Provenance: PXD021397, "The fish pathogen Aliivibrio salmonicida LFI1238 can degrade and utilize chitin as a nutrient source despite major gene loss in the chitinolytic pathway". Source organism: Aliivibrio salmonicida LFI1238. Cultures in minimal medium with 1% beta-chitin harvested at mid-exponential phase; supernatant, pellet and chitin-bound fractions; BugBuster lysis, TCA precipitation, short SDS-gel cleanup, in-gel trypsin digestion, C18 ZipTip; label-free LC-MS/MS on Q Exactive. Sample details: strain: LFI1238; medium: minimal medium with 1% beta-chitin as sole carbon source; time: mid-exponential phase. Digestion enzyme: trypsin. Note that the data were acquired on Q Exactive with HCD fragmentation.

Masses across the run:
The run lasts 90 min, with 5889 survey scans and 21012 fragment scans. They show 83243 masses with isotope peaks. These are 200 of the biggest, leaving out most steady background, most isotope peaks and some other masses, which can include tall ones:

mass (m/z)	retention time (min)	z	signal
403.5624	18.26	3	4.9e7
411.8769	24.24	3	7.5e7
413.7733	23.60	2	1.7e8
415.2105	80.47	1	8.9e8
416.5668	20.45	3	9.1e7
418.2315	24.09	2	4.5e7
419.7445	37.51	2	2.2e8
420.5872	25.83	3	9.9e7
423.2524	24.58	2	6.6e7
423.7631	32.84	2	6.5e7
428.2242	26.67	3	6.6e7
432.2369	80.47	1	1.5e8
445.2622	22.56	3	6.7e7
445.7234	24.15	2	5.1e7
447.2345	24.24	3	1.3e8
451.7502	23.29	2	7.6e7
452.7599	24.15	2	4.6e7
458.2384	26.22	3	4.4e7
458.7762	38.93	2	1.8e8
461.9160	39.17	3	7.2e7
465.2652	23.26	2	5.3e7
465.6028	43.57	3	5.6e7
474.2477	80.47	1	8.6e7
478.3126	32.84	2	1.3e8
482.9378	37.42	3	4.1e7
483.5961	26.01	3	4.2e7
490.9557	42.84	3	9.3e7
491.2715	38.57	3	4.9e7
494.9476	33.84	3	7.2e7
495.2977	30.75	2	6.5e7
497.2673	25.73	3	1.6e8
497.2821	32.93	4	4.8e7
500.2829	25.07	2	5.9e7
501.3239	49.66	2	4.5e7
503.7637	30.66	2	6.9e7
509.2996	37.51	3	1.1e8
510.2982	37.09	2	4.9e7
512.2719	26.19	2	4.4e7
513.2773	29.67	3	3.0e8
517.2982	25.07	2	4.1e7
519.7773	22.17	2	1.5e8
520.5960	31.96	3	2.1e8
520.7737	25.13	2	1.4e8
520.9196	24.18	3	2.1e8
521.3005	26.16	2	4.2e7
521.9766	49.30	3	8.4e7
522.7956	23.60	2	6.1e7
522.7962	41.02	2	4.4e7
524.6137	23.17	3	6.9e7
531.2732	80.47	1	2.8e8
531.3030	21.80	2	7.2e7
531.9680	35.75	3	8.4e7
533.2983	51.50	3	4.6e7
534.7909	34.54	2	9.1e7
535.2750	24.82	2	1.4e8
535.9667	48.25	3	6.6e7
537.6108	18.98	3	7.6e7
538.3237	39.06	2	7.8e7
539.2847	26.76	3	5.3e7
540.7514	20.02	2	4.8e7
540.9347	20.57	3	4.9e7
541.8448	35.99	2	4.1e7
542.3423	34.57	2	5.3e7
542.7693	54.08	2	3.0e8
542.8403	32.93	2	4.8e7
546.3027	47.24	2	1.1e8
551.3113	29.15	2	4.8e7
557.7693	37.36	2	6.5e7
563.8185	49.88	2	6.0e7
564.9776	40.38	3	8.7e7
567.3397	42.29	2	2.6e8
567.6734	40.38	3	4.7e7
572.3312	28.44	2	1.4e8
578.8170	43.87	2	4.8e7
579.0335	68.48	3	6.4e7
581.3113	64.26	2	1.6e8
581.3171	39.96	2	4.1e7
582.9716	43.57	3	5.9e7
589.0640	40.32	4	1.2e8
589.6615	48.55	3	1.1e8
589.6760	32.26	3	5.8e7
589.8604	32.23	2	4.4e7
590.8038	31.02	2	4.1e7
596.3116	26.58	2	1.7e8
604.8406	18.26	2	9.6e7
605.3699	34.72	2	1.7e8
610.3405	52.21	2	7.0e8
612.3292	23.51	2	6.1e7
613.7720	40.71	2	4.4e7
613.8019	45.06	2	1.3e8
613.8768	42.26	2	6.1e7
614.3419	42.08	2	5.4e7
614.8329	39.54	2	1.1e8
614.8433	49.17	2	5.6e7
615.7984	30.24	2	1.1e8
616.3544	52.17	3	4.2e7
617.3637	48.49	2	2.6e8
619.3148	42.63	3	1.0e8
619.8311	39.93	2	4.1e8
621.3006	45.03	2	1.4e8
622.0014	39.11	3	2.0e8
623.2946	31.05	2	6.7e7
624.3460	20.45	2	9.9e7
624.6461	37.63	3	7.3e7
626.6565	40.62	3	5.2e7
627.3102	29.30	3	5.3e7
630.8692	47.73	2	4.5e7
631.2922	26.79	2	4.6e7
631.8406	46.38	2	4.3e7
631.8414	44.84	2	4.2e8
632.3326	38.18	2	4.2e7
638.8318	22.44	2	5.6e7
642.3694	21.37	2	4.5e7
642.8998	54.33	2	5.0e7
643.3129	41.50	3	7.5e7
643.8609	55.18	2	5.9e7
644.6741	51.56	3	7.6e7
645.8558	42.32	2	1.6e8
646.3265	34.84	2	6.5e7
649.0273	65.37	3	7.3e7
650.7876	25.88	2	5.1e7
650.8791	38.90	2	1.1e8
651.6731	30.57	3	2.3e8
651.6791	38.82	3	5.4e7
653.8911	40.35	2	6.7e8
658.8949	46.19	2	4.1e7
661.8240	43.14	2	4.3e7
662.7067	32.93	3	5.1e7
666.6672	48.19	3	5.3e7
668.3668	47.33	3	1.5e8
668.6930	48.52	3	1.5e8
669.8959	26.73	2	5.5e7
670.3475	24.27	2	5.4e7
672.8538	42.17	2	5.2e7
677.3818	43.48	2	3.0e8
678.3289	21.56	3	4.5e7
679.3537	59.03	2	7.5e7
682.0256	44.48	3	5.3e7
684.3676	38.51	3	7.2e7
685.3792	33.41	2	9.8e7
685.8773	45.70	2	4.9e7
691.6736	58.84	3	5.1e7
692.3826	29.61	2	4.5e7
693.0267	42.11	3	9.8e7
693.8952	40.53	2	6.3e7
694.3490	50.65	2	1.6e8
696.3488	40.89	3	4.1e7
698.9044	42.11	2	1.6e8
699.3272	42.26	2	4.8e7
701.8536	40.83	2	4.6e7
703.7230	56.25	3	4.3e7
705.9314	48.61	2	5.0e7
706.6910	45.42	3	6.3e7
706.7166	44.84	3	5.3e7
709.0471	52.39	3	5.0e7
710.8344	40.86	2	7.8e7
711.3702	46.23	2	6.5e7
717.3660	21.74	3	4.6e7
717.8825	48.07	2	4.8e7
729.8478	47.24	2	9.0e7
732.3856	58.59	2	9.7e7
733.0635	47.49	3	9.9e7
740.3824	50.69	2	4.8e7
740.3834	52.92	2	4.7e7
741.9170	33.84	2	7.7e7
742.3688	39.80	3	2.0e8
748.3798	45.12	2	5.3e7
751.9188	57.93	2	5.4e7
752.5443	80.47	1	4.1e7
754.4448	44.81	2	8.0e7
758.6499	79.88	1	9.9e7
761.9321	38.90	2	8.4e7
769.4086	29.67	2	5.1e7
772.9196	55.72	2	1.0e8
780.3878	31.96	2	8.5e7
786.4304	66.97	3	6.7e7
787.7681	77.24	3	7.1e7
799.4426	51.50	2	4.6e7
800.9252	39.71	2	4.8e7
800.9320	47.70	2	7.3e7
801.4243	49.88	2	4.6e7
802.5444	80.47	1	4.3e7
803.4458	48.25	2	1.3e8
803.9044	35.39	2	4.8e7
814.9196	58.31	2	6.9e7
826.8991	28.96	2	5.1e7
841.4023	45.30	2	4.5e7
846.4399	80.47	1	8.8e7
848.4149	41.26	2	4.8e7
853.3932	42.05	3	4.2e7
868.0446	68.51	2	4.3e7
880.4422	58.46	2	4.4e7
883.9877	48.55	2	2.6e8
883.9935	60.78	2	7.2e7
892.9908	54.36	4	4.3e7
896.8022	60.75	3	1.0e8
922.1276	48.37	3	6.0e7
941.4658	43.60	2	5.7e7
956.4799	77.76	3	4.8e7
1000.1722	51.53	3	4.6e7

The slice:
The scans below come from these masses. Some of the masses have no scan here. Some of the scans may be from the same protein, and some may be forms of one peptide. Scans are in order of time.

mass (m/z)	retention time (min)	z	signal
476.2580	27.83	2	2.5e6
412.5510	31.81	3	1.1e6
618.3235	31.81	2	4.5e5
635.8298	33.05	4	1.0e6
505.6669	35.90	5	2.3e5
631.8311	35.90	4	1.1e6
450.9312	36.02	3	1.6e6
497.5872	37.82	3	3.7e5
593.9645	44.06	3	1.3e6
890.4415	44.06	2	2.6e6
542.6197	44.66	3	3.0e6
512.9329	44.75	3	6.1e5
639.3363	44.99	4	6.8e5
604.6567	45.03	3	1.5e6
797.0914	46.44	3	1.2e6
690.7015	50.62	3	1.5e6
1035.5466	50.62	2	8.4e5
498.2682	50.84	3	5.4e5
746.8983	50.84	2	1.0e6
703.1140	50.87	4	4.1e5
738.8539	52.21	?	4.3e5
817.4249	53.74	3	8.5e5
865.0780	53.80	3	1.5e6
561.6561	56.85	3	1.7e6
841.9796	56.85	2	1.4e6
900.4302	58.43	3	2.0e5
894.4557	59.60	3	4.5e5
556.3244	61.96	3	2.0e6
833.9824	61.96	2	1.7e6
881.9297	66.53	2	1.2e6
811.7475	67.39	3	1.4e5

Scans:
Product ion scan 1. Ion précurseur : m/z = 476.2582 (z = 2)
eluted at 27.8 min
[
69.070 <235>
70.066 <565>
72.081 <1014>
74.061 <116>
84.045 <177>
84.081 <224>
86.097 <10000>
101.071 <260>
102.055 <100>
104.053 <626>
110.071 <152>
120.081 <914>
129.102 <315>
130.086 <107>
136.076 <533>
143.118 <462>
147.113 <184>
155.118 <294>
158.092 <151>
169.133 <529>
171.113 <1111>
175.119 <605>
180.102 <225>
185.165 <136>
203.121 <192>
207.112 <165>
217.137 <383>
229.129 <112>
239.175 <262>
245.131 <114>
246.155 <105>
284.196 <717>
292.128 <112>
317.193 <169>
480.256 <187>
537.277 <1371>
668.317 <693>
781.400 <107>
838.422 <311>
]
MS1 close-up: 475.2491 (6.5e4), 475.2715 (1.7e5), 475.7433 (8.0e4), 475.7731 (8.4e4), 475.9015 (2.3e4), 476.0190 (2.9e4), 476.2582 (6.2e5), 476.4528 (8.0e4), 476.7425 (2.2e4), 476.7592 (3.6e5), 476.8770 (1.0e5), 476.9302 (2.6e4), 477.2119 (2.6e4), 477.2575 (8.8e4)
Peak annotations: y1 = 175.119 | y2 = 246.155 | y3 = 317.193 | y4 = 480.256 | y5 = 537.277 | y6 = 668.317 | y7 = 781.400 | y8 = 838.422 | b2 = 171.113 | b3 = 284.196 | y1-NH3 = 158.092 | y2-NH3 = 229.129 | a2 = 143.118 | internal-LM-CO = 217.137 | internal-LM = 245.131 | internal-GYA = 292.128 | imm L/I = 86.097 | imm M = 104.053 | imm Y = 136.076
Putative peptide: IGLMGYAAR
Reliability: very strong
From: Aminotransferase class-V (VSAL_I0445, B6ELR7)

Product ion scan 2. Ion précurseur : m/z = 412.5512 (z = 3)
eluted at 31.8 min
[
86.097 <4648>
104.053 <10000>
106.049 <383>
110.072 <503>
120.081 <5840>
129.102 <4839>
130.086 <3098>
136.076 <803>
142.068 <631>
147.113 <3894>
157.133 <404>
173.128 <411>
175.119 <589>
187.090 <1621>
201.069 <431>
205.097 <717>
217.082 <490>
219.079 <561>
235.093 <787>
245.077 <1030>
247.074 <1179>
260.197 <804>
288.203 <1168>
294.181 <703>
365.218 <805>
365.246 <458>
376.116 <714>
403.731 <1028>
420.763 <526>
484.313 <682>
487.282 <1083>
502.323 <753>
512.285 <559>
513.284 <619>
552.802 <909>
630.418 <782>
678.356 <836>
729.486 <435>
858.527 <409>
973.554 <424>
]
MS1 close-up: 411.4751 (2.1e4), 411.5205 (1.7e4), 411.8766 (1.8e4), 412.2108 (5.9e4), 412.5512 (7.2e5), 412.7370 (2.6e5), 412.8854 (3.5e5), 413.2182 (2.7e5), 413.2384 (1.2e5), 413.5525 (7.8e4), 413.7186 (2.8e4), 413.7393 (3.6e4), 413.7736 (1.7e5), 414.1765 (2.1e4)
Peak annotations: y1 = 147.113 | y2 = 260.197 | y4 = 502.323 | y5 = 630.418 | y6 = 729.486 | y6²⁺ = 365.246 | y7 = 858.527 | y8 = 973.554 | y8²⁺ = 487.282 | y9²⁺ = 552.802 | y1-H2O = 129.102 | y1-NH3 = 130.086 | y4-H2O = 484.313 | y7-H2O²⁺ = 420.763 | b2-H2O = 245.077 | a2 = 235.093 | internal-MD-CO = 219.079 | internal-MD = 247.074 | internal-MDE = 376.116 | imm L/I = 86.097 | imm M = 104.053
Putative peptide: MMDEVKELLK
Reliability: very strong
From: Aminotransferase class-V (VSAL_I0445, B6ELR7)

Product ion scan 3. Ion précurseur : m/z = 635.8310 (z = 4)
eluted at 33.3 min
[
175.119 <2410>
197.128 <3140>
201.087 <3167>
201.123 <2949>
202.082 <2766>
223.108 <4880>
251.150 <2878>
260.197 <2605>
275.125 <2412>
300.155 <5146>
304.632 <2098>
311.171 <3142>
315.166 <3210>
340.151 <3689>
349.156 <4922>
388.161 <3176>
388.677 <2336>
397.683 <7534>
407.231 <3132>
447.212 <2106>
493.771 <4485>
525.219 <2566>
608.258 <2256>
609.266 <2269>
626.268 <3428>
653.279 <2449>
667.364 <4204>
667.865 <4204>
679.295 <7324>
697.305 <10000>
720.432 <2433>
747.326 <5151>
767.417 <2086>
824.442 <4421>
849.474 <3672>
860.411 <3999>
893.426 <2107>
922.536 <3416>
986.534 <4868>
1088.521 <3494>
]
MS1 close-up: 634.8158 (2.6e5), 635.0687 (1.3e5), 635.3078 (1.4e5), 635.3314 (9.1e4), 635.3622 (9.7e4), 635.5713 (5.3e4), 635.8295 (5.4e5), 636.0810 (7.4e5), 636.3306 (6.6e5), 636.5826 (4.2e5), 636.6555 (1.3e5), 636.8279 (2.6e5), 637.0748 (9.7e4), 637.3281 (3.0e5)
Peak annotations: y2 = 260.197 | y3 = 407.231 | y6 = 720.432 | y7 = 849.474 | y8 = 986.534 | y8²⁺ = 493.771 | y11²⁺ = 667.364 | y13²⁺ = 767.417 | y14²⁺ = 824.442 | b3 = 388.161 | b4 = 525.219 | b5 = 626.268 | b6 = 697.305 | b6²⁺ = 349.156 | b7²⁺ = 397.683 | b8 = 893.426 | b8²⁺ = 447.212 | y8-CH4SO = 922.536 | b5-H2O = 608.258 | b5-H2O²⁺ = 304.632 | b6-H2O = 679.295 | b6-H2O²⁺ = 340.151 | b7-H2O²⁺ = 388.677 | a2 = 223.108 | internal-PV = 197.128 | internal-SL = 201.123 | internal-NS = 202.082 | internal-LH = 251.150 | internal-HH = 275.125 | internal-PVN = 311.171 | internal-NSL = 315.166 | y11²⁺ 13C = 667.865
Putative peptide: SYHHTAPVNSLYALHESLLM(+15.99)LK
Reliability: very strong
From: Aminotransferase class-V (VSAL_I0445, B6ELR7)

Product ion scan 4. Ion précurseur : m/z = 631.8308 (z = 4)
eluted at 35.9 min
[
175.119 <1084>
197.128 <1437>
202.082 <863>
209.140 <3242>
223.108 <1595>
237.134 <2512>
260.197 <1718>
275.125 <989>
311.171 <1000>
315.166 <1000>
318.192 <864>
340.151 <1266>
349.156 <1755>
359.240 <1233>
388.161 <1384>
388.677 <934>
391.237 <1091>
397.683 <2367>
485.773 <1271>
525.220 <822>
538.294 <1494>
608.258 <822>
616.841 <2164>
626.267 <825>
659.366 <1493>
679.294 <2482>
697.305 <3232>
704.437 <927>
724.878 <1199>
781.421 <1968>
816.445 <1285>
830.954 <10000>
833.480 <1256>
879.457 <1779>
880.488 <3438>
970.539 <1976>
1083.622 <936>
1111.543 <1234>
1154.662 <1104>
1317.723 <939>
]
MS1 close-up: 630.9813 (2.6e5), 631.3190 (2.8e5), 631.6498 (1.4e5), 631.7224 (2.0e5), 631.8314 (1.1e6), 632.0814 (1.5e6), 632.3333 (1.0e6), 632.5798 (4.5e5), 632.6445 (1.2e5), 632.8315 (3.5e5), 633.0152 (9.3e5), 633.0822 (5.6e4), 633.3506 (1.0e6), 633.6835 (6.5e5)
Compared with scan 3, this peptide measures about 16.00 Da lighter. Recurring here: that scan's b3, b4, b5, b6, b6²⁺, b7²⁺ and y2. Moved by the same mass, divided by the ion's charge: scan 3's y3 to 391.237, y6 to 704.437, y7 to 833.480, y8 to 970.539, y8²⁺ to 485.773.
Peak annotations: y2 = 260.197 | y3 = 391.237 | y6 = 704.437 | y7 = 833.480 | y8 = 970.539 | y8²⁺ = 485.773 | y9 = 1083.622 | y10 = 1154.662 | y11 = 1317.723 | y11²⁺ = 659.366 | y14²⁺ = 816.445 | b3 = 388.161 | b4 = 525.220 | b5 = 626.267 | b6 = 697.305 | b6²⁺ = 349.156 | b7²⁺ = 397.683 | b5-H2O = 608.258 | b6-H2O = 679.294 | b6-H2O²⁺ = 340.151 | b7-H2O²⁺ = 388.677 | a2 = 223.108 | internal-PV = 197.128 | internal-NS = 202.082 | internal-HH = 275.125 | internal-PVN = 311.171 | internal-NSL = 315.166
Putative peptide: SYHHTAPVNSLYALHESLLMLK
Reliability: very strong
From: Aminotransferase class-V (VSAL_I0445, B6ELR7)

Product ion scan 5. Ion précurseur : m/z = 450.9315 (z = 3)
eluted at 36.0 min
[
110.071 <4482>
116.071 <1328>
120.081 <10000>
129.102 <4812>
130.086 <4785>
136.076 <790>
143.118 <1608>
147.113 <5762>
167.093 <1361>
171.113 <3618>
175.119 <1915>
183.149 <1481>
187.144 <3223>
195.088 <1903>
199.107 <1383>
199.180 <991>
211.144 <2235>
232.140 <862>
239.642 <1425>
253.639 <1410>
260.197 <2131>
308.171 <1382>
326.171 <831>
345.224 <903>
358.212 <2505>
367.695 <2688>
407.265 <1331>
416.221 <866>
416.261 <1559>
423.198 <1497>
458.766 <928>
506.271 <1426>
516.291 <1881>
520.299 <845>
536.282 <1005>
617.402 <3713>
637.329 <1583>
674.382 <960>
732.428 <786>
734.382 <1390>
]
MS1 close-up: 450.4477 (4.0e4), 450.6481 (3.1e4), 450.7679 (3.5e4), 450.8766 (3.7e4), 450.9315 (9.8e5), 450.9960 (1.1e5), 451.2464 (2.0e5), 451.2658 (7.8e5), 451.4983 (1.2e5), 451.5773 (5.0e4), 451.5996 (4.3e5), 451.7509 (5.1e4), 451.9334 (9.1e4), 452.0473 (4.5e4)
Peak annotations: y1 = 147.113 | y2 = 260.197 | y3 = 407.265 | y5 = 617.402 | y6 = 732.428 | y9²⁺ = 520.299 | b2 = 199.107 | b5 = 506.271 | b5²⁺ = 253.639 | b7 = 734.382 | b7²⁺ = 367.695 | b8²⁺ = 416.221 | y1-H2O = 129.102 | y1-NH3 = 130.086 | a2 = 171.113 | internal-GH-CO = 167.093 | internal-PL-CO = 183.149 | internal-GH = 195.088 | internal-PL = 211.144 | internal-IGH = 308.171 | internal-LDP = 326.171 | internal-PLF = 358.212 | internal-GHLD = 423.198 | imm H = 110.071 | imm F = 120.081
Putative peptide: PTIGHLDPLFIK
Reliability: very strong
From: Aminotransferase class-V (VSAL_I0445, B6ELR7)

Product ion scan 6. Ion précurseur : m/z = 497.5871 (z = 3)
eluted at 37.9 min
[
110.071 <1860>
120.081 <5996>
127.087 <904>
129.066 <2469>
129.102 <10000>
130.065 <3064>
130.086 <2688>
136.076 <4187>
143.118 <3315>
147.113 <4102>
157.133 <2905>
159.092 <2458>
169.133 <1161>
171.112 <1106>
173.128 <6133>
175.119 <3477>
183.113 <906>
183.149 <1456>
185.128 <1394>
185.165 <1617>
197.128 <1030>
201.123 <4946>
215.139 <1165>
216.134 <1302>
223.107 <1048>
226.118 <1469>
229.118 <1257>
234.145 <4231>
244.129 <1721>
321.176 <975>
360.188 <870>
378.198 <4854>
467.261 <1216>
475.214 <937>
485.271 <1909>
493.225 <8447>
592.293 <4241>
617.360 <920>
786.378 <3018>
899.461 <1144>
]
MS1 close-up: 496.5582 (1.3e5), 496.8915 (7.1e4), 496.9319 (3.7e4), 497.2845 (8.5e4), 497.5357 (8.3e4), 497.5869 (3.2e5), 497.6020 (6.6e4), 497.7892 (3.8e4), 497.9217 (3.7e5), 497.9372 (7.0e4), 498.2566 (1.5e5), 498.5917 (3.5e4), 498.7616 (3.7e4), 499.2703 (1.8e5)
Peak annotations: y1 = 147.113 | y2 = 234.145 | y3 = 321.176 | b2 = 185.128 | y1-H2O = 129.102 | y1-NH3 = 130.086 | y2-H2O = 216.134 | a2 = 157.133
Putative peptide: AITSQDNNKTPSSK
Reliability: moderate

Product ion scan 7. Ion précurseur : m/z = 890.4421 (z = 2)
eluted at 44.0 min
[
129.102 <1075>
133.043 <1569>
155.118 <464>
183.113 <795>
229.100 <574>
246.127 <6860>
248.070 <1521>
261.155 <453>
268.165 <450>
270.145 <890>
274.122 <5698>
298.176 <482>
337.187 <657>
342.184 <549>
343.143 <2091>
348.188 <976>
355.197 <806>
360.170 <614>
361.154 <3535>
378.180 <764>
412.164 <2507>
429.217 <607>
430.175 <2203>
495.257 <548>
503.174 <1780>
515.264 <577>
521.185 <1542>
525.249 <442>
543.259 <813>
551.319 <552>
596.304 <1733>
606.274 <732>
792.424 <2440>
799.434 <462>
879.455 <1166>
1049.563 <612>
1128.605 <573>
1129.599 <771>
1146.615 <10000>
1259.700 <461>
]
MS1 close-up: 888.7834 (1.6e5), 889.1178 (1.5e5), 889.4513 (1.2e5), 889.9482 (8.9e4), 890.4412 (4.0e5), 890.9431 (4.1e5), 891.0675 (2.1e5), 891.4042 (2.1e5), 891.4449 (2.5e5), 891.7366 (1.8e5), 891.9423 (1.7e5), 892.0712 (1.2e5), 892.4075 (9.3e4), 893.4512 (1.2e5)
Peak annotations: y2 = 261.155 | y3 = 348.188 | y4 = 495.257 | y5 = 596.304 | y7 = 792.424 | y8 = 879.455 | y10 = 1049.563 | y11 = 1146.615 | y12 = 1259.700 | b2 = 274.122 | b3 = 361.154 | b4 = 521.185 | y1-H2O = 129.102 | y11-H2O = 1128.605 | y11-NH3 = 1129.599 | b3-H2O = 343.143 | b4-H2O = 503.174 | a1 = 133.043 | a2 = 246.127 | internal-SC(+57.02) = 248.070 | internal-IPG = 268.165 | internal-LSP = 298.176 | internal-PGLS = 355.197 | internal-PGLSPV = 551.319
Putative peptide: C(+57.02)LSC(+57.02)IPGLSPVTFSNK
Reliability: very strong
From: Aminotransferase class-V (VSAL_I0445, B6ELR7)

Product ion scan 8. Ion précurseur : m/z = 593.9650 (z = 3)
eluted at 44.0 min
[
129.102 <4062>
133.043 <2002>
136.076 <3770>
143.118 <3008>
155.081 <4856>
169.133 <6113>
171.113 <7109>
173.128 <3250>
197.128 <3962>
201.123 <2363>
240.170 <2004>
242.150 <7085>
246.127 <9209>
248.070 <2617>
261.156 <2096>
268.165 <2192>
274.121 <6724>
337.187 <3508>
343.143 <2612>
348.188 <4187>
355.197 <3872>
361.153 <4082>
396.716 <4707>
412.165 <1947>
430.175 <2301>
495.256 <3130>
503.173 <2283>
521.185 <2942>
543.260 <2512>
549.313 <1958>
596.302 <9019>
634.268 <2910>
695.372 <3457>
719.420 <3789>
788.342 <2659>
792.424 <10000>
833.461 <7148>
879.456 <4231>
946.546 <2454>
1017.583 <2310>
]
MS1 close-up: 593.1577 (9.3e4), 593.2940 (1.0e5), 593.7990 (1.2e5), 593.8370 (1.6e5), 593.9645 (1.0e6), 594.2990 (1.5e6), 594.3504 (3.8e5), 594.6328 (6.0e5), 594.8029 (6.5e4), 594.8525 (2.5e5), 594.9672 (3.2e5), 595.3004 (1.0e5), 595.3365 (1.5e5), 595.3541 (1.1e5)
Same neutral mass as scan 7, in a different charge state and at about the same time. The peaks in common include that scan's b3, b4, y2, y3, y4, y5, y7 and y8.
Peak annotations: y2 = 261.156 | y3 = 348.188 | y4 = 495.256 | y5 = 596.302 | y6 = 695.372 | y7 = 792.424 | y7²⁺ = 396.716 | y8 = 879.456 | b2 = 274.121 | b3 = 361.153 | b4 = 521.185 | b5 = 634.268 | b7 = 788.342 | y1-H2O = 129.102 | b3-H2O = 343.143 | b4-H2O = 503.173 | a1 = 133.043 | a2 = 246.127 | internal-GL-CO = 143.118 | internal-PG = 155.081 | internal-PV-CO = 169.133 | internal-GL = 171.113 | internal-LS-CO = 173.128 | internal-PV = 197.128 | internal-LS = 201.123 | internal-SC(+57.02) = 248.070 | internal-IPG = 268.165 | internal-PGLS = 355.197
Putative peptide: C(+57.02)LSC(+57.02)IPGLSPVTFSNK
Reliability: very strong
From: Aminotransferase class-V (VSAL_I0445, B6ELR7)

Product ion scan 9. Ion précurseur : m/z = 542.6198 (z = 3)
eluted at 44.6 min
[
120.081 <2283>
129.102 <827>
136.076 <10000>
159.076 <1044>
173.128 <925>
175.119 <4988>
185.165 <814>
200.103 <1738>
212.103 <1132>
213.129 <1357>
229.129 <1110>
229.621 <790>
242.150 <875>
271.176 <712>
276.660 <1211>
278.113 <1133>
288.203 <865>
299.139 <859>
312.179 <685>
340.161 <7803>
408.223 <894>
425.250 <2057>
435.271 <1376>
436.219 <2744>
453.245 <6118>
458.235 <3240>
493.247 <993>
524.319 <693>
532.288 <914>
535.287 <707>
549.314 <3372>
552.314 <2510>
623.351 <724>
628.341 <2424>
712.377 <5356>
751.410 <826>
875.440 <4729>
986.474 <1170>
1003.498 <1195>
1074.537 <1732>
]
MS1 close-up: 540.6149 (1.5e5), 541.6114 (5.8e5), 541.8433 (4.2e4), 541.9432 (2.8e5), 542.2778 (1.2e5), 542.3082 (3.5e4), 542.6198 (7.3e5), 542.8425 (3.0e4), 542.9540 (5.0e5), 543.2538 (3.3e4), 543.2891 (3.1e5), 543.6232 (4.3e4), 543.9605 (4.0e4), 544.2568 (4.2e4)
Peak annotations: no assignments
Putative peptide: no peptide assigned

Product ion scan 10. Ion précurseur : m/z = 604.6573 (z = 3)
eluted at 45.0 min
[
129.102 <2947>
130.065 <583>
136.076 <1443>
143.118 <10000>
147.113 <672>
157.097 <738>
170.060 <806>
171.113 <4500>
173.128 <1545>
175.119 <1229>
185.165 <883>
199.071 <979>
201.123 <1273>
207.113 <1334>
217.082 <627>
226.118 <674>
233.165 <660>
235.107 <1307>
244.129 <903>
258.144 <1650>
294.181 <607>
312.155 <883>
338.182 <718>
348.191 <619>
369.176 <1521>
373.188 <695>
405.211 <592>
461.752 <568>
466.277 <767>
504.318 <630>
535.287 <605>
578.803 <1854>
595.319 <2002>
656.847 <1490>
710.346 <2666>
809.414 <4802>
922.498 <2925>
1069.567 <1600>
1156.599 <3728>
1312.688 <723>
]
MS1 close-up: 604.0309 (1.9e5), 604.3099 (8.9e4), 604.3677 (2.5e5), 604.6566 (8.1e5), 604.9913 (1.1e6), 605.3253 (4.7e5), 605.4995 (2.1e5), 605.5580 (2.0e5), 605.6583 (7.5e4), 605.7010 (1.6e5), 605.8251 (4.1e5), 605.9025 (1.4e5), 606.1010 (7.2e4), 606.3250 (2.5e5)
Peak annotations: y1 = 175.119 | y2 = 338.182 | y3 = 466.277 | y4 = 595.319 | y5 = 710.346 | y6 = 809.414 | y6²⁺ = 405.211 | y7 = 922.498 | y7²⁺ = 461.752 | y8 = 1069.567 | y8²⁺ = 535.287 | y9 = 1156.599 | y9²⁺ = 578.803 | y11 = 1312.688 | y11²⁺ = 656.847 | b2 = 171.113 | b4-H2O = 369.176 | a2 = 143.118 | internal-GV-CO = 129.102 | internal-GV = 157.097 | internal-SL-CO = 173.128 | internal-ES-H2O = 199.071 | internal-SL = 201.123 | internal-SF-CO = 207.113 | internal-ES = 217.082 | internal-GVS-H2O = 226.118 | internal-SF = 235.107 | internal-GVS = 244.129 | internal-EK = 258.144 | internal-SFI = 348.191 | imm Y = 136.076
Putative peptide: GLESLGVSFIVDEKYR
Reliability: very strong
From: Aminotransferase class-V (VSAL_I0445, B6ELR7)

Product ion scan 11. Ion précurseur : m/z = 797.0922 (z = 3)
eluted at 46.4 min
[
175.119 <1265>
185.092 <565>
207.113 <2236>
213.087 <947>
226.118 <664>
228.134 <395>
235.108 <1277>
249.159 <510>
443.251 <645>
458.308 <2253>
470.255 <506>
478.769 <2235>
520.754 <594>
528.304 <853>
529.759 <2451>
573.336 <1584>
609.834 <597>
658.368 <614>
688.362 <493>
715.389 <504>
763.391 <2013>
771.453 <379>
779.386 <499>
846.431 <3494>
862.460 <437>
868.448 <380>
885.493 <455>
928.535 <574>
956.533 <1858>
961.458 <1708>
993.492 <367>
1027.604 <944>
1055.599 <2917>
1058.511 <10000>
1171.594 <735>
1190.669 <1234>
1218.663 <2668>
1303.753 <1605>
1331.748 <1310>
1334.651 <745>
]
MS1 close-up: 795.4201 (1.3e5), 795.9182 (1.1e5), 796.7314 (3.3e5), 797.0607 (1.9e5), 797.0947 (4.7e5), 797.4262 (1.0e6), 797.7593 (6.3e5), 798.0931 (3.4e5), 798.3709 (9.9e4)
Peak annotations: y1 = 175.119 | y4 = 458.308 | y5 = 573.336 | y6 = 688.362 | y8 = 846.431 | y9 = 961.458 | y10 = 1058.511 | y10²⁺ = 529.759 | y11 = 1171.594 | y12 = 1334.651 | b5 = 658.368 | b6 = 771.453 | b7 = 885.493 | b7²⁺ = 443.251 | b8 = 956.533 | b8²⁺ = 478.769 | b9 = 1055.599 | b9²⁺ = 528.304 | b10 = 1218.663 | b10²⁺ = 609.834 | b11 = 1331.748 | y10-H2O²⁺ = 520.754 | b8-NH3²⁺ = 470.255 | b18-NH3²⁺ = 993.492 | a8 = 928.535 | a9 = 1027.604 | a10 = 1190.669 | a11 = 1303.753 | internal-PD-CO = 185.092 | internal-PD = 213.087 | internal-PQ = 226.118 | internal-LN = 228.134
Putative peptide: YRLPQLNAVYIPDGTDDALVR
Reliability: very strong
From: Aminotransferase class-V (VSAL_I0445, B6ELR7)

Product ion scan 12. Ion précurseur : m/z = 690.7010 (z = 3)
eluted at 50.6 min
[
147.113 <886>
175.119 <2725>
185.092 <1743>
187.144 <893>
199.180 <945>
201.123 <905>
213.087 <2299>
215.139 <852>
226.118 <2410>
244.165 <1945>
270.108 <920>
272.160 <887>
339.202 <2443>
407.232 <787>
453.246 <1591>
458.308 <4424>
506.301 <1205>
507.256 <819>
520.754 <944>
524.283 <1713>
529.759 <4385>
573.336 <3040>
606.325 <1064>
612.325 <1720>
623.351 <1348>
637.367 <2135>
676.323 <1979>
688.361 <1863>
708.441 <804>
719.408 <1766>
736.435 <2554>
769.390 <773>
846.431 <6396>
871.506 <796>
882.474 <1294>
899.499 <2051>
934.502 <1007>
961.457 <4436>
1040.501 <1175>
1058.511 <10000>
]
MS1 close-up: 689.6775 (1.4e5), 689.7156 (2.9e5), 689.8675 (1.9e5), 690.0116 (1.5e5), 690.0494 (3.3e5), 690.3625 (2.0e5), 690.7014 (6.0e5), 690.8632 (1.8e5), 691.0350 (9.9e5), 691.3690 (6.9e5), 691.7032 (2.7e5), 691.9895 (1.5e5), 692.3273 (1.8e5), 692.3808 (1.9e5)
Compared with scan 11, the neutral mass is about 319.17 Da lighter. Recurring here: that scan's y1, y4, y5, y6, y8, y9, y10 and y10²⁺. Moved by the same mass: scan 11's b5 to 339.202 (b3 here), b8 to 637.367 (b6 here), b9 to 736.435 (b7 here), b10 to 899.499 (b8 here).
Peak annotations: y1 = 175.119 | y4 = 458.308 | y5 = 573.336 | y6 = 688.361 | y8 = 846.431 | y9 = 961.457 | y10 = 1058.511 | y10²⁺ = 529.759 | b3 = 339.202 | b6 = 637.367 | b7 = 736.435 | b8 = 899.499 | y10-H2O = 1040.501 | y10-H2O²⁺ = 520.754 | b7-NH3 = 719.408 | b8-NH3 = 882.474 | a7 = 708.441 | a8 = 871.506 | internal-PD-CO = 185.092 | internal-PD = 213.087 | internal-PQ = 226.118 | internal-PDG = 270.108 | internal-PQLN = 453.246 | internal-PQLNA = 524.283 | internal-PQLNAV = 623.351
Putative peptide: LPQLNAVYIPDGTDDALVR
Reliability: very strong
From: Aminotransferase class-V (VSAL_I0445, B6ELR7)

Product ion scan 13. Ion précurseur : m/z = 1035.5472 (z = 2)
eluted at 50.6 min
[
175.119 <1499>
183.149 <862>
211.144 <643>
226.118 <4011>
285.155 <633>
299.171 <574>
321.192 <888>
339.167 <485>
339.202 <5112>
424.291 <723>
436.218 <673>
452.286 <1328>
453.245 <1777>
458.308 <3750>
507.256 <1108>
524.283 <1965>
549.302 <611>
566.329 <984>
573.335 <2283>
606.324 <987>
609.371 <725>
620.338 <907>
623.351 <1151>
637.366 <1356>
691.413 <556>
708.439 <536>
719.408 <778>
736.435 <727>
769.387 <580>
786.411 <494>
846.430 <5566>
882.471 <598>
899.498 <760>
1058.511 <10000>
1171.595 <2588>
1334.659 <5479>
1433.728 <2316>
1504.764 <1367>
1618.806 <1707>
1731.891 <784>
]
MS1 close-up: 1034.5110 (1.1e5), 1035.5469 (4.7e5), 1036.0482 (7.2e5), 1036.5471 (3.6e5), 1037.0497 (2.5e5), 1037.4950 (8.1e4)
The same neutral mass as scan 12, in a different charge state and at about the same time. Recurring here: scan 12's b6, b7, b8, y1, y4, y5, y8 and y10.
Peak annotations: y1 = 175.119 | y4 = 458.308 | y5 = 573.335 | y8 = 846.430 | y10 = 1058.511 | y11 = 1171.595 | y12 = 1334.659 | y13 = 1433.728 | y14 = 1504.764 | y15 = 1618.806 | y16 = 1731.891 | b2 = 211.144 | b3 = 339.202 | b4 = 452.286 | b5 = 566.329 | b6 = 637.366 | b7 = 736.435 | b8 = 899.498 | b3-H2O = 321.192 | b5-NH3 = 549.302 | b6-NH3 = 620.338 | b7-NH3 = 719.408 | b8-NH3 = 882.471 | a2 = 183.149 | a4 = 424.291 | a6 = 609.371 | a7 = 708.439 | internal-PQ = 226.118 | internal-NAV = 285.155 | internal-LNA = 299.171 | internal-PQLN = 453.245 | internal-PQLNA = 524.283 | internal-PQLNAV = 623.351
Putative peptide: LPQLNAVYIPDGTDDALVR
Reliability: very strong
From: Aminotransferase class-V (VSAL_I0445, B6ELR7)

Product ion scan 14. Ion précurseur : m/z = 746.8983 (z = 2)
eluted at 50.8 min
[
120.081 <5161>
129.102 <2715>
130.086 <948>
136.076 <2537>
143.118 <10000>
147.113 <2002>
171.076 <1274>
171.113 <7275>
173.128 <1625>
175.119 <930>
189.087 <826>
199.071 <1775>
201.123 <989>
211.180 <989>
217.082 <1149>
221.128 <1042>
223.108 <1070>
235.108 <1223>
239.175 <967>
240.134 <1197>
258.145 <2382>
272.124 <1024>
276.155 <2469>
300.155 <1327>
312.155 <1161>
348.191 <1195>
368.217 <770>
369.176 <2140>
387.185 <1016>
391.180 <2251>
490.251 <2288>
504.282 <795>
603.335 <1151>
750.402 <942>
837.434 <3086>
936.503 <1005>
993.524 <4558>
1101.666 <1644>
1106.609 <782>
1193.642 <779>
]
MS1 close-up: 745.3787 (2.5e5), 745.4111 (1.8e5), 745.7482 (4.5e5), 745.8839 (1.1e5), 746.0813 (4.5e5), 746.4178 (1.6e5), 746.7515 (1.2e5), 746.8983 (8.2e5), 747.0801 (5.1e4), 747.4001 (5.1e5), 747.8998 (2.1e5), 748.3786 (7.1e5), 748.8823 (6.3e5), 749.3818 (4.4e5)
Against scan 10, the neutral mass is about 319.17 Da lighter. Recurring here: scan 10's b2. Shifted by that mass: scan 10's y3 to 147.113 (y1 here), y4 to 276.155 (y2 here), y5 to 391.180 (y3 here), y6 to 490.251 (y4 here), y7 to 603.335 (y5 here).
Peak annotations: y1 = 147.113 | y2 = 276.155 | y3 = 391.180 | y4 = 490.251 | y5 = 603.335 | y6 = 750.402 | y7 = 837.434 | y8 = 936.503 | y9 = 993.524 | y10 = 1106.609 | y11 = 1193.642 | b2 = 171.113 | b3 = 300.155 | b4 = 387.185 | y1-H2O = 129.102 | y1-NH3 = 130.086 | y2-H2O = 258.145 | b4-H2O = 369.176 | a2 = 143.118 | internal-SL-CO = 173.128 | internal-ES-CO = 189.087 | internal-ES-H2O = 199.071 | internal-SL = 201.123 | internal-ES = 217.082 | internal-SF = 235.108 | internal-SFI = 348.191 | imm F = 120.081
Putative peptide: GLESLGVSFIVDEK
Reliability: very strong
From: Aminotransferase class-V (VSAL_I0445, B6ELR7)

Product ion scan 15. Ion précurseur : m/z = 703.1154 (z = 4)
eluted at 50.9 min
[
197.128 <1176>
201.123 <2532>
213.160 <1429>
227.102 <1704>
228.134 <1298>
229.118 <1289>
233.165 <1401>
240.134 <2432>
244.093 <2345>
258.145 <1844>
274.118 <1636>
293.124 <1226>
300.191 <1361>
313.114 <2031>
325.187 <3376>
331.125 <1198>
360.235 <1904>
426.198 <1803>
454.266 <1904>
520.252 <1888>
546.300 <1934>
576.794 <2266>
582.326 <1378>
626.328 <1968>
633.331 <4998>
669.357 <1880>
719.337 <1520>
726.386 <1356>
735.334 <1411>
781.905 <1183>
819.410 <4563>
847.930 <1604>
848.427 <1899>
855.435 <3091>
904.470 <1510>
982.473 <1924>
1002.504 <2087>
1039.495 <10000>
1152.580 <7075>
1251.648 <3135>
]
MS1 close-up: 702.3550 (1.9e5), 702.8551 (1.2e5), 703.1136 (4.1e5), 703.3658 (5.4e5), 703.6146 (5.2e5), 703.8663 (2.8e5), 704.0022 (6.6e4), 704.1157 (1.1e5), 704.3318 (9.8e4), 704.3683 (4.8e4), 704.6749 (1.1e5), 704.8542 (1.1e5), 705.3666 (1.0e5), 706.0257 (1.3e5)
Peak annotations: y3 = 360.235 | y5 = 546.300 | y6 = 633.331 | y7 = 819.410 | y8 = 982.473 | y9 = 1039.495 | y9²⁺ = 520.252 | y10 = 1152.580 | y10²⁺ = 576.794 | y11 = 1251.648 | y11²⁺ = 626.328 | y13²⁺ = 726.386 | y15²⁺ = 847.930 | y16²⁺ = 904.470 | b2 = 258.145 | b4 = 454.266 | b5 = 582.326 | b6 = 669.357 | b7 = 855.435 | b8 = 1002.504 | y14-NH3²⁺ = 781.905 | b2-H2O = 240.134 | internal-PV = 197.128 | internal-SL = 201.123 | internal-LV = 213.160 | internal-EP = 227.102 | internal-VQ = 228.134 | internal-LD = 229.118 | internal-DQ = 244.093 | internal-SW = 274.118 | internal-SLV = 300.191 | internal-DQS-H2O = 313.114 | internal-PVQ = 325.187 | internal-DQS = 331.125 | y15²⁺ 13C = 848.427
Putative peptide: KEPVQSWFLDQSLVLGYWSGEGKR
Reliability: very strong
From: Aminotransferase class-V (VSAL_I0445, B6ELR7)

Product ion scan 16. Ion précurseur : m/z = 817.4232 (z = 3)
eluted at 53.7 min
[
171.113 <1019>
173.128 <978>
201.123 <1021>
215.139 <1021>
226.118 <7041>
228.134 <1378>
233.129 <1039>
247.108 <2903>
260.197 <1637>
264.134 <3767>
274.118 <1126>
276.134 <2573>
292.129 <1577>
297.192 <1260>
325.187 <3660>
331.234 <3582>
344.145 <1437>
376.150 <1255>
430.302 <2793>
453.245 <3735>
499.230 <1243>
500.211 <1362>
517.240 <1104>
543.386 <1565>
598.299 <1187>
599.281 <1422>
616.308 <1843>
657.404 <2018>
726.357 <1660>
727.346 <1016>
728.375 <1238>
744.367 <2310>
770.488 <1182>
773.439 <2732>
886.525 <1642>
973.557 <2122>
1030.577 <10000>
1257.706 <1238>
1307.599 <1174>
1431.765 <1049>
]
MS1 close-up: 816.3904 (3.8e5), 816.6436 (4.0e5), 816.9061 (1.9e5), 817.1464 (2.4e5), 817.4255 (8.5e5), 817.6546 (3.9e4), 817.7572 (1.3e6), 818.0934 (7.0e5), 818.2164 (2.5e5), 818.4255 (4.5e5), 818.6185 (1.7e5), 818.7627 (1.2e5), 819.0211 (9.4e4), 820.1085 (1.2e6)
Peak annotations: y2 = 260.197 | y3 = 331.234 | y4 = 430.302 | y5 = 543.386 | y7 = 773.439 | y8 = 886.525 | y9 = 973.557 | y10 = 1030.577 | y13 = 1257.706 | y15 = 1431.765 | b2 = 292.129 | b4 = 517.240 | b5 = 616.308 | b6 = 744.367 | b12 = 1307.599 | b2-H2O = 274.118 | b4-H2O = 499.230 | b4-NH3 = 500.211 | b5-H2O = 598.299 | b5-NH3 = 599.281 | b6-H2O = 726.357 | b6-NH3 = 727.346 | a2 = 264.134 | internal-GI = 171.113 | internal-SL-CO = 173.128 | internal-SL = 201.123 | internal-PQ = 226.118 | internal-QV = 228.134 | internal-QF = 276.134 | internal-PQV = 325.187 | internal-LDD = 344.145 | internal-PQVQ = 453.245 | internal-PQVQFQ = 728.375
Putative peptide: QYPQVQFQSSGGIGSLDDIVALK
Reliability: very strong
From: 1-(5-phosphoribosyl)-5-[(5-phosphoribosylamino)methylideneamino] imidazole-4-carboxamide isomerase (hisA, B6EJ92)

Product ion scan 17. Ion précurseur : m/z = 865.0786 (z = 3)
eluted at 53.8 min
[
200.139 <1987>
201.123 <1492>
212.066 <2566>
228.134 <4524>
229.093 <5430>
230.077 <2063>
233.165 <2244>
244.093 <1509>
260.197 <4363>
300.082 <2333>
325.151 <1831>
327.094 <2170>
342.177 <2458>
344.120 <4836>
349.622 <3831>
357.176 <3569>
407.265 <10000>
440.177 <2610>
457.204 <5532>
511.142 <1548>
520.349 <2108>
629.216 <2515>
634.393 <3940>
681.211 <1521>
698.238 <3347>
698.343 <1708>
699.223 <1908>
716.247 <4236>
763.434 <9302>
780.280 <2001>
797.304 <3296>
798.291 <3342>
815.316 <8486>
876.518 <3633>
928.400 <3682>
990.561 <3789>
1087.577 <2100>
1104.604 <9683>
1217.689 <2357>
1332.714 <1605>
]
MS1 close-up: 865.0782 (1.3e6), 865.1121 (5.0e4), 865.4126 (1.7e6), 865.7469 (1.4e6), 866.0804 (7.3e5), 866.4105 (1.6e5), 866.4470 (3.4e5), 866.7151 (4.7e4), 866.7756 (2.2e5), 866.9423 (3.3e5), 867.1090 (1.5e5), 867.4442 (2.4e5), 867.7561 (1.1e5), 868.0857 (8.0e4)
Peak annotations: no assignments
Putative peptide: unassigned

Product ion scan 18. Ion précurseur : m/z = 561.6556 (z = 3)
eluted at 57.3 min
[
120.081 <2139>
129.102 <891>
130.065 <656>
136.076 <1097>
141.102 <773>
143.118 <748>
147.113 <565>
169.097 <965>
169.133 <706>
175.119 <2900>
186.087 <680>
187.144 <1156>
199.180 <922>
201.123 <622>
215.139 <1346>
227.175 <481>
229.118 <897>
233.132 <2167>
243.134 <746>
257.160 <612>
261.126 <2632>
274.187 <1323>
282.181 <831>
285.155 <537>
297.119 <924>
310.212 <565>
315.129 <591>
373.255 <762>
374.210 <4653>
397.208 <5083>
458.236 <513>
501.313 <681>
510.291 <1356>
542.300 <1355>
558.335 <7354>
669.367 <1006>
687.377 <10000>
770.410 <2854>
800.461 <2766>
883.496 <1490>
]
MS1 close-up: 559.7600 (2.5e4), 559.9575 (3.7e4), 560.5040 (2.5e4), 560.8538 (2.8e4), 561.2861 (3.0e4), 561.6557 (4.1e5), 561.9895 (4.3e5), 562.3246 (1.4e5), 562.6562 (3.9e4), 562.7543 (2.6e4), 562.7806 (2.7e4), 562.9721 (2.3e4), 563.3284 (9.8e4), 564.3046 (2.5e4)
Peak annotations: y1 = 175.119 | y2 = 274.187 | y3 = 373.255 | y4 = 501.313 | y5 = 558.335 | y6 = 687.377 | y7 = 800.461 | b2 = 261.126 | b3 = 374.210 | b5 = 542.300 | b7 = 770.410 | b8 = 883.496 | y2-NH3 = 257.160 | y6-H2O = 669.367 | b3-CH4SO = 310.212 | a2 = 233.132 | internal-PA-CO = 141.102 | internal-PA = 169.097 | internal-GQ = 186.087 | internal-II-CO = 199.180 | internal-LD-CO = 201.123 | internal-IE-CO = 215.139 | internal-II = 227.175 | internal-LD = 229.118 | internal-IE = 243.134 | internal-IPA = 282.181 | internal-GQV = 285.155 | internal-EGQ-H2O = 297.119 | internal-EGQ = 315.129 | internal-PALD = 397.208 | internal-PALDL = 510.291
Putative peptide: M(+15.99)IIPALDLIEGQVVR
Reliability: very strong
From: 1-(5-phosphoribosyl)-5-[(5-phosphoribosylamino)methylideneamino] imidazole-4-carboxamide isomerase (hisA, B6EJ92)

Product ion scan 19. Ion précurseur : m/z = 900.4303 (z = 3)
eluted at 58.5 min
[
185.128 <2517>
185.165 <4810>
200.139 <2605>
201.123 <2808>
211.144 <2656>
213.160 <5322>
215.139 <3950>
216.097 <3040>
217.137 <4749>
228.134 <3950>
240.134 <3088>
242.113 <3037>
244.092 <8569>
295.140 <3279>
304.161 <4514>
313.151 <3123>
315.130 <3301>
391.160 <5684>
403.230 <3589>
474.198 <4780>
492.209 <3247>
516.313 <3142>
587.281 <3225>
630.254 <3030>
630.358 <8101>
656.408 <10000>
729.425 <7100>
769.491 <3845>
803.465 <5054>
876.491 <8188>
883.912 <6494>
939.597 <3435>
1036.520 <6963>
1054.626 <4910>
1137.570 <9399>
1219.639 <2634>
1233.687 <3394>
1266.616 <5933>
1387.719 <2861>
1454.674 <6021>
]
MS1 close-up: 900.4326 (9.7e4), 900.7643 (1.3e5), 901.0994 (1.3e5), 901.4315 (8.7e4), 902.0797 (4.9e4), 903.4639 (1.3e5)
Peak annotations: y2 = 304.161 | y3 = 403.230 | y4 = 516.313 | y5 = 630.358 | y6 = 729.425 | y7 = 876.491 | y8 = 1036.520 | y9 = 1137.570 | y10 = 1266.616 | y12 = 1454.674 | y16²⁺ = 883.912 | b2 = 244.092 | b3 = 391.160 | b4 = 492.209 | b4-H2O = 474.198 | b5-H2O = 587.281 | a2 = 216.097 | internal-IA = 185.128 | internal-LV-CO = 185.165 | internal-NL-CO = 200.139 | internal-LV = 213.160 | internal-TI = 215.139 | internal-NL = 228.134 | internal-PGS = 242.113 | internal-SAPG = 313.151
Putative peptide: NEFTIAVSAPGSAGMETC(+57.02)FVNLVER
Reliability: very strong
From: Aminotransferase class-V (VSAL_I0445, B6ELR7)

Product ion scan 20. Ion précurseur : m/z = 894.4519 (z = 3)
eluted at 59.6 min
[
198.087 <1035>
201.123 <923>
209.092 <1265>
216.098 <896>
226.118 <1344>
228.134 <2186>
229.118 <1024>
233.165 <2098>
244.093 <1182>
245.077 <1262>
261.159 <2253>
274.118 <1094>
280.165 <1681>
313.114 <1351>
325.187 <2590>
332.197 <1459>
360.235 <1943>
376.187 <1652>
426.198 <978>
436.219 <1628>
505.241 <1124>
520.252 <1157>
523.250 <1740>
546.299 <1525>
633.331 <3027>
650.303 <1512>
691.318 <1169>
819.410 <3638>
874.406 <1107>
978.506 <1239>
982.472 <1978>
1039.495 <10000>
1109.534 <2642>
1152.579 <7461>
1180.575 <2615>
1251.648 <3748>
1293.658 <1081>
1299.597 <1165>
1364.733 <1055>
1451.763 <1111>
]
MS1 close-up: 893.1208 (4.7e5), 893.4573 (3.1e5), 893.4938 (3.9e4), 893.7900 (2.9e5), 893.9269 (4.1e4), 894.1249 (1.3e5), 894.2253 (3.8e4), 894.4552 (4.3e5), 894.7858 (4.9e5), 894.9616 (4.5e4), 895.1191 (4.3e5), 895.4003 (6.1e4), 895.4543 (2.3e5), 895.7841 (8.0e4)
Compared with scan 15, this peptide measures about 128.10 Da lighter. Shared peaks include that scan's y5, y6, y7, y8, y9, y9²⁺, y10 and y11. Moved by the same mass: that scan's b8 to 874.406 (b7 here).
Peak annotations: y3 = 360.235 | y5 = 546.299 | y6 = 633.331 | y7 = 819.410 | y8 = 982.472 | y9 = 1039.495 | y9²⁺ = 520.252 | y10 = 1152.579 | y11 = 1251.648 | y12 = 1364.733 | y13 = 1451.763 | b7 = 874.406 | b2-H2O = 209.092 | b4-H2O = 436.219 | b5-H2O = 523.250 | b11-H2O = 1299.597 | internal-QS-H2O = 198.087 | internal-SL = 201.123 | internal-QS = 216.098 | internal-VQ = 228.134 | internal-LD = 229.118 | internal-FL-CO = 233.165 | internal-DQ = 244.093 | internal-FL = 261.159 | internal-SW = 274.118 | internal-PVQ = 325.187 | internal-FLD = 376.187
Putative peptide: EPVQSWFLDQSLVLGYWSGEGKR
Reliability: very strong
From: Aminotransferase class-V (VSAL_I0445, B6ELR7)

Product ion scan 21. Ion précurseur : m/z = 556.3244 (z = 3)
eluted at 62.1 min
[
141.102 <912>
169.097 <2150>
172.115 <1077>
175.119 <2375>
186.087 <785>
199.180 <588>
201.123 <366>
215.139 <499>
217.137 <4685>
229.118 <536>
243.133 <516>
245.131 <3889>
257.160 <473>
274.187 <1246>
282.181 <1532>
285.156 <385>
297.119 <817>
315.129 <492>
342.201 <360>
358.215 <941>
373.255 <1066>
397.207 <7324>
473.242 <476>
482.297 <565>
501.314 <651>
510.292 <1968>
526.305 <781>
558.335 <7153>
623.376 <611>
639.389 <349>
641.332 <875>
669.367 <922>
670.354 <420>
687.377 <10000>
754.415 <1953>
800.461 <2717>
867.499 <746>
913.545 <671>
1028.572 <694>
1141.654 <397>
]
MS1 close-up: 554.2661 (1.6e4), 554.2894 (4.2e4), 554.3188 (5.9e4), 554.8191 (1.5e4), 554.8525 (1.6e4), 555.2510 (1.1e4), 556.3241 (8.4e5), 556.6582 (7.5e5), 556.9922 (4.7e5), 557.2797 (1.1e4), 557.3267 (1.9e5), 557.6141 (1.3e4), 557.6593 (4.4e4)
Relative to scan 18, the neutral mass is about 15.99 Da lighter. Shared peaks include scan 18's y1, y2, y3, y4, y5, y6 and y7. Moved by the same mass: scan 18's b2 to 245.131, b3 to 358.215, b5 to 526.305, b7 to 754.415, b8 to 867.499.
Peak annotations: y1 = 175.119 | y2 = 274.187 | y3 = 373.255 | y4 = 501.314 | y5 = 558.335 | y6 = 687.377 | y7 = 800.461 | y8 = 913.545 | y9 = 1028.572 | y10 = 1141.654 | b2 = 245.131 | b3 = 358.215 | b5 = 526.305 | b6 = 639.389 | b7 = 754.415 | b8 = 867.499 | y2-NH3 = 257.160 | y6-H2O = 669.367 | y6-NH3 = 670.354 | a2 = 217.137 | internal-PA-CO = 141.102 | internal-PA = 169.097 | internal-GQ = 186.087 | internal-LD-CO = 201.123 | internal-IE-CO = 215.139 | internal-LD = 229.118 | internal-IE = 243.133 | internal-IPA = 282.181 | internal-GQV = 285.156 | internal-EGQ-H2O = 297.119 | internal-EGQ = 315.129 | internal-LDL = 342.201 | internal-PALD = 397.207 | internal-PALDL = 510.292 | internal-PALDLI = 623.376
Putative peptide: MIIPALDLIEGQVVR
Reliability: very strong
From: 1-(5-phosphoribosyl)-5-[(5-phosphoribosylamino)methylideneamino] imidazole-4-carboxamide isomerase (hisA, B6EJ92)

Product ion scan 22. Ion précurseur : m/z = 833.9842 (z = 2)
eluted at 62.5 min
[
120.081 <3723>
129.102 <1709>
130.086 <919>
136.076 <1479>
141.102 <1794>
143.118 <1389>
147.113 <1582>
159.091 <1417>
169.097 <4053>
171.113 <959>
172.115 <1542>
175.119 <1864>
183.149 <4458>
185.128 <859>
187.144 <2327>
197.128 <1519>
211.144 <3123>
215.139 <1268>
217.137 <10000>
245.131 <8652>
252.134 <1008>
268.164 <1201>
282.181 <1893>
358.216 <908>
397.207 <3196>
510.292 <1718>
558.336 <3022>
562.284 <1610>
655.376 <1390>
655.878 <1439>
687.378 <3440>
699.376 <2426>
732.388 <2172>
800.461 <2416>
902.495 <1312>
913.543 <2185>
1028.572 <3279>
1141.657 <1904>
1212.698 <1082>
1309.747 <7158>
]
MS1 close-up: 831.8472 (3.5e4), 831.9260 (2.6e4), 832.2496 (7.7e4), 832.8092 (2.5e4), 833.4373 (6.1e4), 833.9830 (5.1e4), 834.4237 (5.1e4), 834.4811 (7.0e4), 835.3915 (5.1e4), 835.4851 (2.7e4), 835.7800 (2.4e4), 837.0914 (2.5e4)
Same neutral mass as scan 21, at another charge and at about the same time. Shared peaks include scan 21's b3, y1, y5, y6, y7, y8, y9 and y10.
Peak annotations: y1 = 175.119 | y5 = 558.336 | y6 = 687.378 | y7 = 800.461 | y8 = 913.543 | y9 = 1028.572 | y10 = 1141.657 | y11 = 1212.698 | y12 = 1309.747 | y12²⁺ = 655.376 | b2 = 245.131 | b3 = 358.216 | a2 = 217.137 | internal-PA-CO = 141.102 | internal-PA = 169.097 | internal-IP-CO = 183.149 | internal-AL = 185.128 | internal-IP = 211.144 | internal-IPA = 282.181 | internal-PALD = 397.207 | internal-PALDL = 510.292 | y12²⁺ 13C = 655.878
Putative peptide: MIIPALDLIEGQVVR
Reliability: very strong
From: 1-(5-phosphoribosyl)-5-[(5-phosphoribosylamino)methylideneamino] imidazole-4-carboxamide isomerase (hisA, B6EJ92)

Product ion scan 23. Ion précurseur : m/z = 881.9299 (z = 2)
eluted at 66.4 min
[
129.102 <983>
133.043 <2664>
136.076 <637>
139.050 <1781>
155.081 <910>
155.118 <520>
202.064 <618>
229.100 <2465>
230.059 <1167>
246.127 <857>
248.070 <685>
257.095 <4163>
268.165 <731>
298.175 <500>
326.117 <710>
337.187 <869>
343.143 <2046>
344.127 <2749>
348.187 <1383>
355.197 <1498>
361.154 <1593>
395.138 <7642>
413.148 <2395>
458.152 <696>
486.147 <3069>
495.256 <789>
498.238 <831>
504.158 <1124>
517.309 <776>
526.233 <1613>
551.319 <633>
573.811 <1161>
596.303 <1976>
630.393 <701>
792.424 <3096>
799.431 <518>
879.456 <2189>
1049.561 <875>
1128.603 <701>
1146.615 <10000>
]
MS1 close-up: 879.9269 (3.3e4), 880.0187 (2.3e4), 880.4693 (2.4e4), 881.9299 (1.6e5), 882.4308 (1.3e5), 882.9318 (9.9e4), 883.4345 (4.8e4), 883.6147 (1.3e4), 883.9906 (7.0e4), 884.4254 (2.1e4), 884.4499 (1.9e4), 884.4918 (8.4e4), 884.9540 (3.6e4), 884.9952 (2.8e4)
Relative to scan 7, this peptide measures about 17.02 Da lighter. Shared peaks include scan 7's y3, y4, y5, y7, y8, y10 and y11. Shifted by that mass: scan 7's b2 to 257.095, b3 to 344.127, b4 to 504.158.
Peak annotations: y3 = 348.187 | y4 = 495.256 | y5 = 596.303 | y7 = 792.424 | y8 = 879.456 | y10 = 1049.561 | y11 = 1146.615 | y11²⁺ = 573.811 | b2 = 257.095 | b3 = 344.127 | b4 = 504.158 | y1-H2O = 129.102 | y11-H2O = 1128.603 | b3-H2O = 326.117 | b4-H2O = 486.147 | a2 = 229.100 | internal-PG = 155.081 | internal-SC(+57.02)-H2O = 230.059 | internal-SC(+57.02) = 248.070 | internal-IPG = 268.165 | internal-LSP = 298.175 | internal-LSC(+57.02)-H2O = 343.143 | internal-PGLS = 355.197 | internal-LSC(+57.02) = 361.154 | internal-PGLSPV = 551.319 | imm C(cam) = 133.043
Putative peptide: C(+39.99)LSC(+57.02)IPGLSPVTFSNK
Reliability: moderate
From: Aminotransferase class-V (VSAL_I0445, B6ELR7), if the peptide is right

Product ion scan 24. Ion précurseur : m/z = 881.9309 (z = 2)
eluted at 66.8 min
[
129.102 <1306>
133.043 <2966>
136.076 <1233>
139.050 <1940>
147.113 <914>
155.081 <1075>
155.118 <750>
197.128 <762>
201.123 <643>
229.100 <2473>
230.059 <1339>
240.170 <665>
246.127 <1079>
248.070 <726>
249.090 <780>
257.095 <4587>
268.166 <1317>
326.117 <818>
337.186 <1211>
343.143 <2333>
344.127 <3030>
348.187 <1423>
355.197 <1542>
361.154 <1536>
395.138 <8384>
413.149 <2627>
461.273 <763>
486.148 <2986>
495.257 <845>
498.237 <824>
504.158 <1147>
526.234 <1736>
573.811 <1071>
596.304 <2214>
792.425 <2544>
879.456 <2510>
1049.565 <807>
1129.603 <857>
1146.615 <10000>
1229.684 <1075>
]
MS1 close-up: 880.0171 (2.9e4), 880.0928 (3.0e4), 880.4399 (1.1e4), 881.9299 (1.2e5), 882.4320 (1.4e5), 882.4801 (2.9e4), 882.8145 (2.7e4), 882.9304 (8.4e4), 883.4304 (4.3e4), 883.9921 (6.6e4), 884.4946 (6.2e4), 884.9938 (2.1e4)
Compared with scan 7, the neutral mass is about 17.02 Da lighter. Shared peaks include that scan's y3, y4, y5, y7, y8, y10 and y11. Shifted by that mass: that scan's b2 to 257.095, b3 to 344.127, b4 to 504.158.
Peak annotations: y1 = 147.113 | y3 = 348.187 | y4 = 495.257 | y5 = 596.304 | y7 = 792.425 | y8 = 879.456 | y10 = 1049.565 | y11 = 1146.615 | y11²⁺ = 573.811 | b2 = 257.095 | b3 = 344.127 | b4 = 504.158 | y1-H2O = 129.102 | b3-H2O = 326.117 | b4-H2O = 486.148 | a2 = 229.100 | internal-PG = 155.081 | internal-PV = 197.128 | internal-LS = 201.123 | internal-SC(+57.02)-H2O = 230.059 | internal-SC(+57.02) = 248.070 | internal-IPG = 268.166 | internal-LSC(+57.02)-H2O = 343.143 | internal-PGLS = 355.197 | internal-LSC(+57.02) = 361.154 | imm C(cam) = 133.043
Putative peptide: C(+39.99)LSC(+57.02)IPGLSPVTFSNK
Reliability: moderate
From: Aminotransferase class-V (VSAL_I0445, B6ELR7), if the peptide is right

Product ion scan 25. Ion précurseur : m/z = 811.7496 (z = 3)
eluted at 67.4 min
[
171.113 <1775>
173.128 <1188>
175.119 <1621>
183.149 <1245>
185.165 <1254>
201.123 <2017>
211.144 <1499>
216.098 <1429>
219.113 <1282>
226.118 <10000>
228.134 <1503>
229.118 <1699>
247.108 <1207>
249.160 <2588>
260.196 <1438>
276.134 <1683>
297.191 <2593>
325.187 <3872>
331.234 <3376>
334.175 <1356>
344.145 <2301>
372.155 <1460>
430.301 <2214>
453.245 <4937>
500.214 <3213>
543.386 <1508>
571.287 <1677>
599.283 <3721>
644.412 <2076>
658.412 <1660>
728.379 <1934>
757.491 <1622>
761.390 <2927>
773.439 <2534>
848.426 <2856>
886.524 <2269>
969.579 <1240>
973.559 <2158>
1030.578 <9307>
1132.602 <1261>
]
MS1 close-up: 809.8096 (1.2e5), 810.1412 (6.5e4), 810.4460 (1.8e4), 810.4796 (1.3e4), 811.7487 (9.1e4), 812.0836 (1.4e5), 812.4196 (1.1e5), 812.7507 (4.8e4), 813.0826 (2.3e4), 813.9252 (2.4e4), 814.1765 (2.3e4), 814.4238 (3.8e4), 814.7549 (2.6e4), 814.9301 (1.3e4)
Relative to scan 16, this peptide measures about 17.02 Da lighter. Recurring here: scan 16's y2, y3, y4, y5, y7, y8, y9 and y10. Shifted by that mass: scan 16's b4 to 500.214, b5 to 599.283.
Peak annotations: y2 = 260.196 | y3 = 331.234 | y4 = 430.301 | y5 = 543.386 | y6 = 658.412 | y7 = 773.439 | y8 = 886.524 | y9 = 973.559 | y10 = 1030.578 | b3 = 372.155 | b4 = 500.214 | b5 = 599.283 | a2 = 247.108 | a5 = 571.287 | internal-GGI = 228.134 | internal-PQV = 325.187 | internal-LDD = 344.145 | internal-PQVQ = 453.245
Putative peptide: (-17.03)-QYPQVQFQSSGGIGSLDDIVALK
Reliability: very strong
From: 1-(5-phosphoribosyl)-5-[(5-phosphoribosylamino)methylideneamino] imidazole-4-carboxamide isomerase (hisA, B6EJ92)

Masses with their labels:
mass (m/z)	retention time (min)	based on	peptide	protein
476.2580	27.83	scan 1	IGLMGYAAR	Aminotransferase class-V (B6ELR7)
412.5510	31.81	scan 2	MMDEVKELLK	Aminotransferase class-V (B6ELR7)
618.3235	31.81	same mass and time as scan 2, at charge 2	MMDEVKELLK	Aminotransferase class-V (B6ELR7)
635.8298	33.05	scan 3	SYHHTAPVNSLYALHESLLM(+15.99)LK	Aminotransferase class-V (B6ELR7)
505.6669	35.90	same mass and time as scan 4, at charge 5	SYHHTAPVNSLYALHESLLMLK	Aminotransferase class-V (B6ELR7)
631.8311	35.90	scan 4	SYHHTAPVNSLYALHESLLMLK	Aminotransferase class-V (B6ELR7)
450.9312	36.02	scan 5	PTIGHLDPLFIK	Aminotransferase class-V (B6ELR7)
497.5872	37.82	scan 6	AITSQDNNKTPSSK (uncertain)	-
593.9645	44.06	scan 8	C(+57.02)LSC(+57.02)IPGLSPVTFSNK	Aminotransferase class-V (B6ELR7)
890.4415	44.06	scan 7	C(+57.02)LSC(+57.02)IPGLSPVTFSNK	Aminotransferase class-V (B6ELR7)
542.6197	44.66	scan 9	no label	-
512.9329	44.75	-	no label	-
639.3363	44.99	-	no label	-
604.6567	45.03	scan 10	GLESLGVSFIVDEKYR	Aminotransferase class-V (B6ELR7)
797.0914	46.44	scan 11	YRLPQLNAVYIPDGTDDALVR	Aminotransferase class-V (B6ELR7)
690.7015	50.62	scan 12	LPQLNAVYIPDGTDDALVR	Aminotransferase class-V (B6ELR7)
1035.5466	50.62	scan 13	LPQLNAVYIPDGTDDALVR	Aminotransferase class-V (B6ELR7)
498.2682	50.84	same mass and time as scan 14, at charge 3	GLESLGVSFIVDEK	Aminotransferase class-V (B6ELR7)
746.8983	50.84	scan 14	GLESLGVSFIVDEK	Aminotransferase class-V (B6ELR7)
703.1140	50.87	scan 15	KEPVQSWFLDQSLVLGYWSGEGKR	Aminotransferase class-V (B6ELR7)
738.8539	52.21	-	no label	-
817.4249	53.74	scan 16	QYPQVQFQSSGGIGSLDDIVALK	hisA
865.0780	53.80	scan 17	no label	-
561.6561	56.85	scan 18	M(+15.99)IIPALDLIEGQVVR	hisA
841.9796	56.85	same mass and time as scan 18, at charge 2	M(+15.99)IIPALDLIEGQVVR	hisA
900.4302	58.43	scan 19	NEFTIAVSAPGSAGMETC(+57.02)FVNLVER	Aminotransferase class-V (B6ELR7)
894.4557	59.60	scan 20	EPVQSWFLDQSLVLGYWSGEGKR	Aminotransferase class-V (B6ELR7)
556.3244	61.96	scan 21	MIIPALDLIEGQVVR	hisA
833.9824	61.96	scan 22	MIIPALDLIEGQVVR	hisA
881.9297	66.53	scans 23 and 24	C(+39.99)LSC(+57.02)IPGLSPVTFSNK (uncertain)	Aminotransferase class-V (B6ELR7), if the peptide is right
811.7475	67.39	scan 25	(-17.03)-QYPQVQFQSSGGIGSLDDIVALK	hisA

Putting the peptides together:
- Scans 1, 2, 3, 4, 5, 7, 8, 10, 11, 12, 13, 14, 15, 19 and 20: 12 peptides of Aminotransferase class-V (VSAL_I0445, B6ELR7). These scans cover residues 30-51, 58-82, 197-212, 221-266, 287-321 and 346-354 of its 369 residues. Scans 23 and 24 may belong here too.
- Scans 16, 18, 21, 22 and 25: 2 peptides of 1-(5-phosphoribosyl)-5-[(5-phosphoribosylamino)methylideneamino] imidazole-4-carboxamide isomerase (hisA, B6EJ92). These scans cover residues 1-15 and 193-215 of its 245 residues.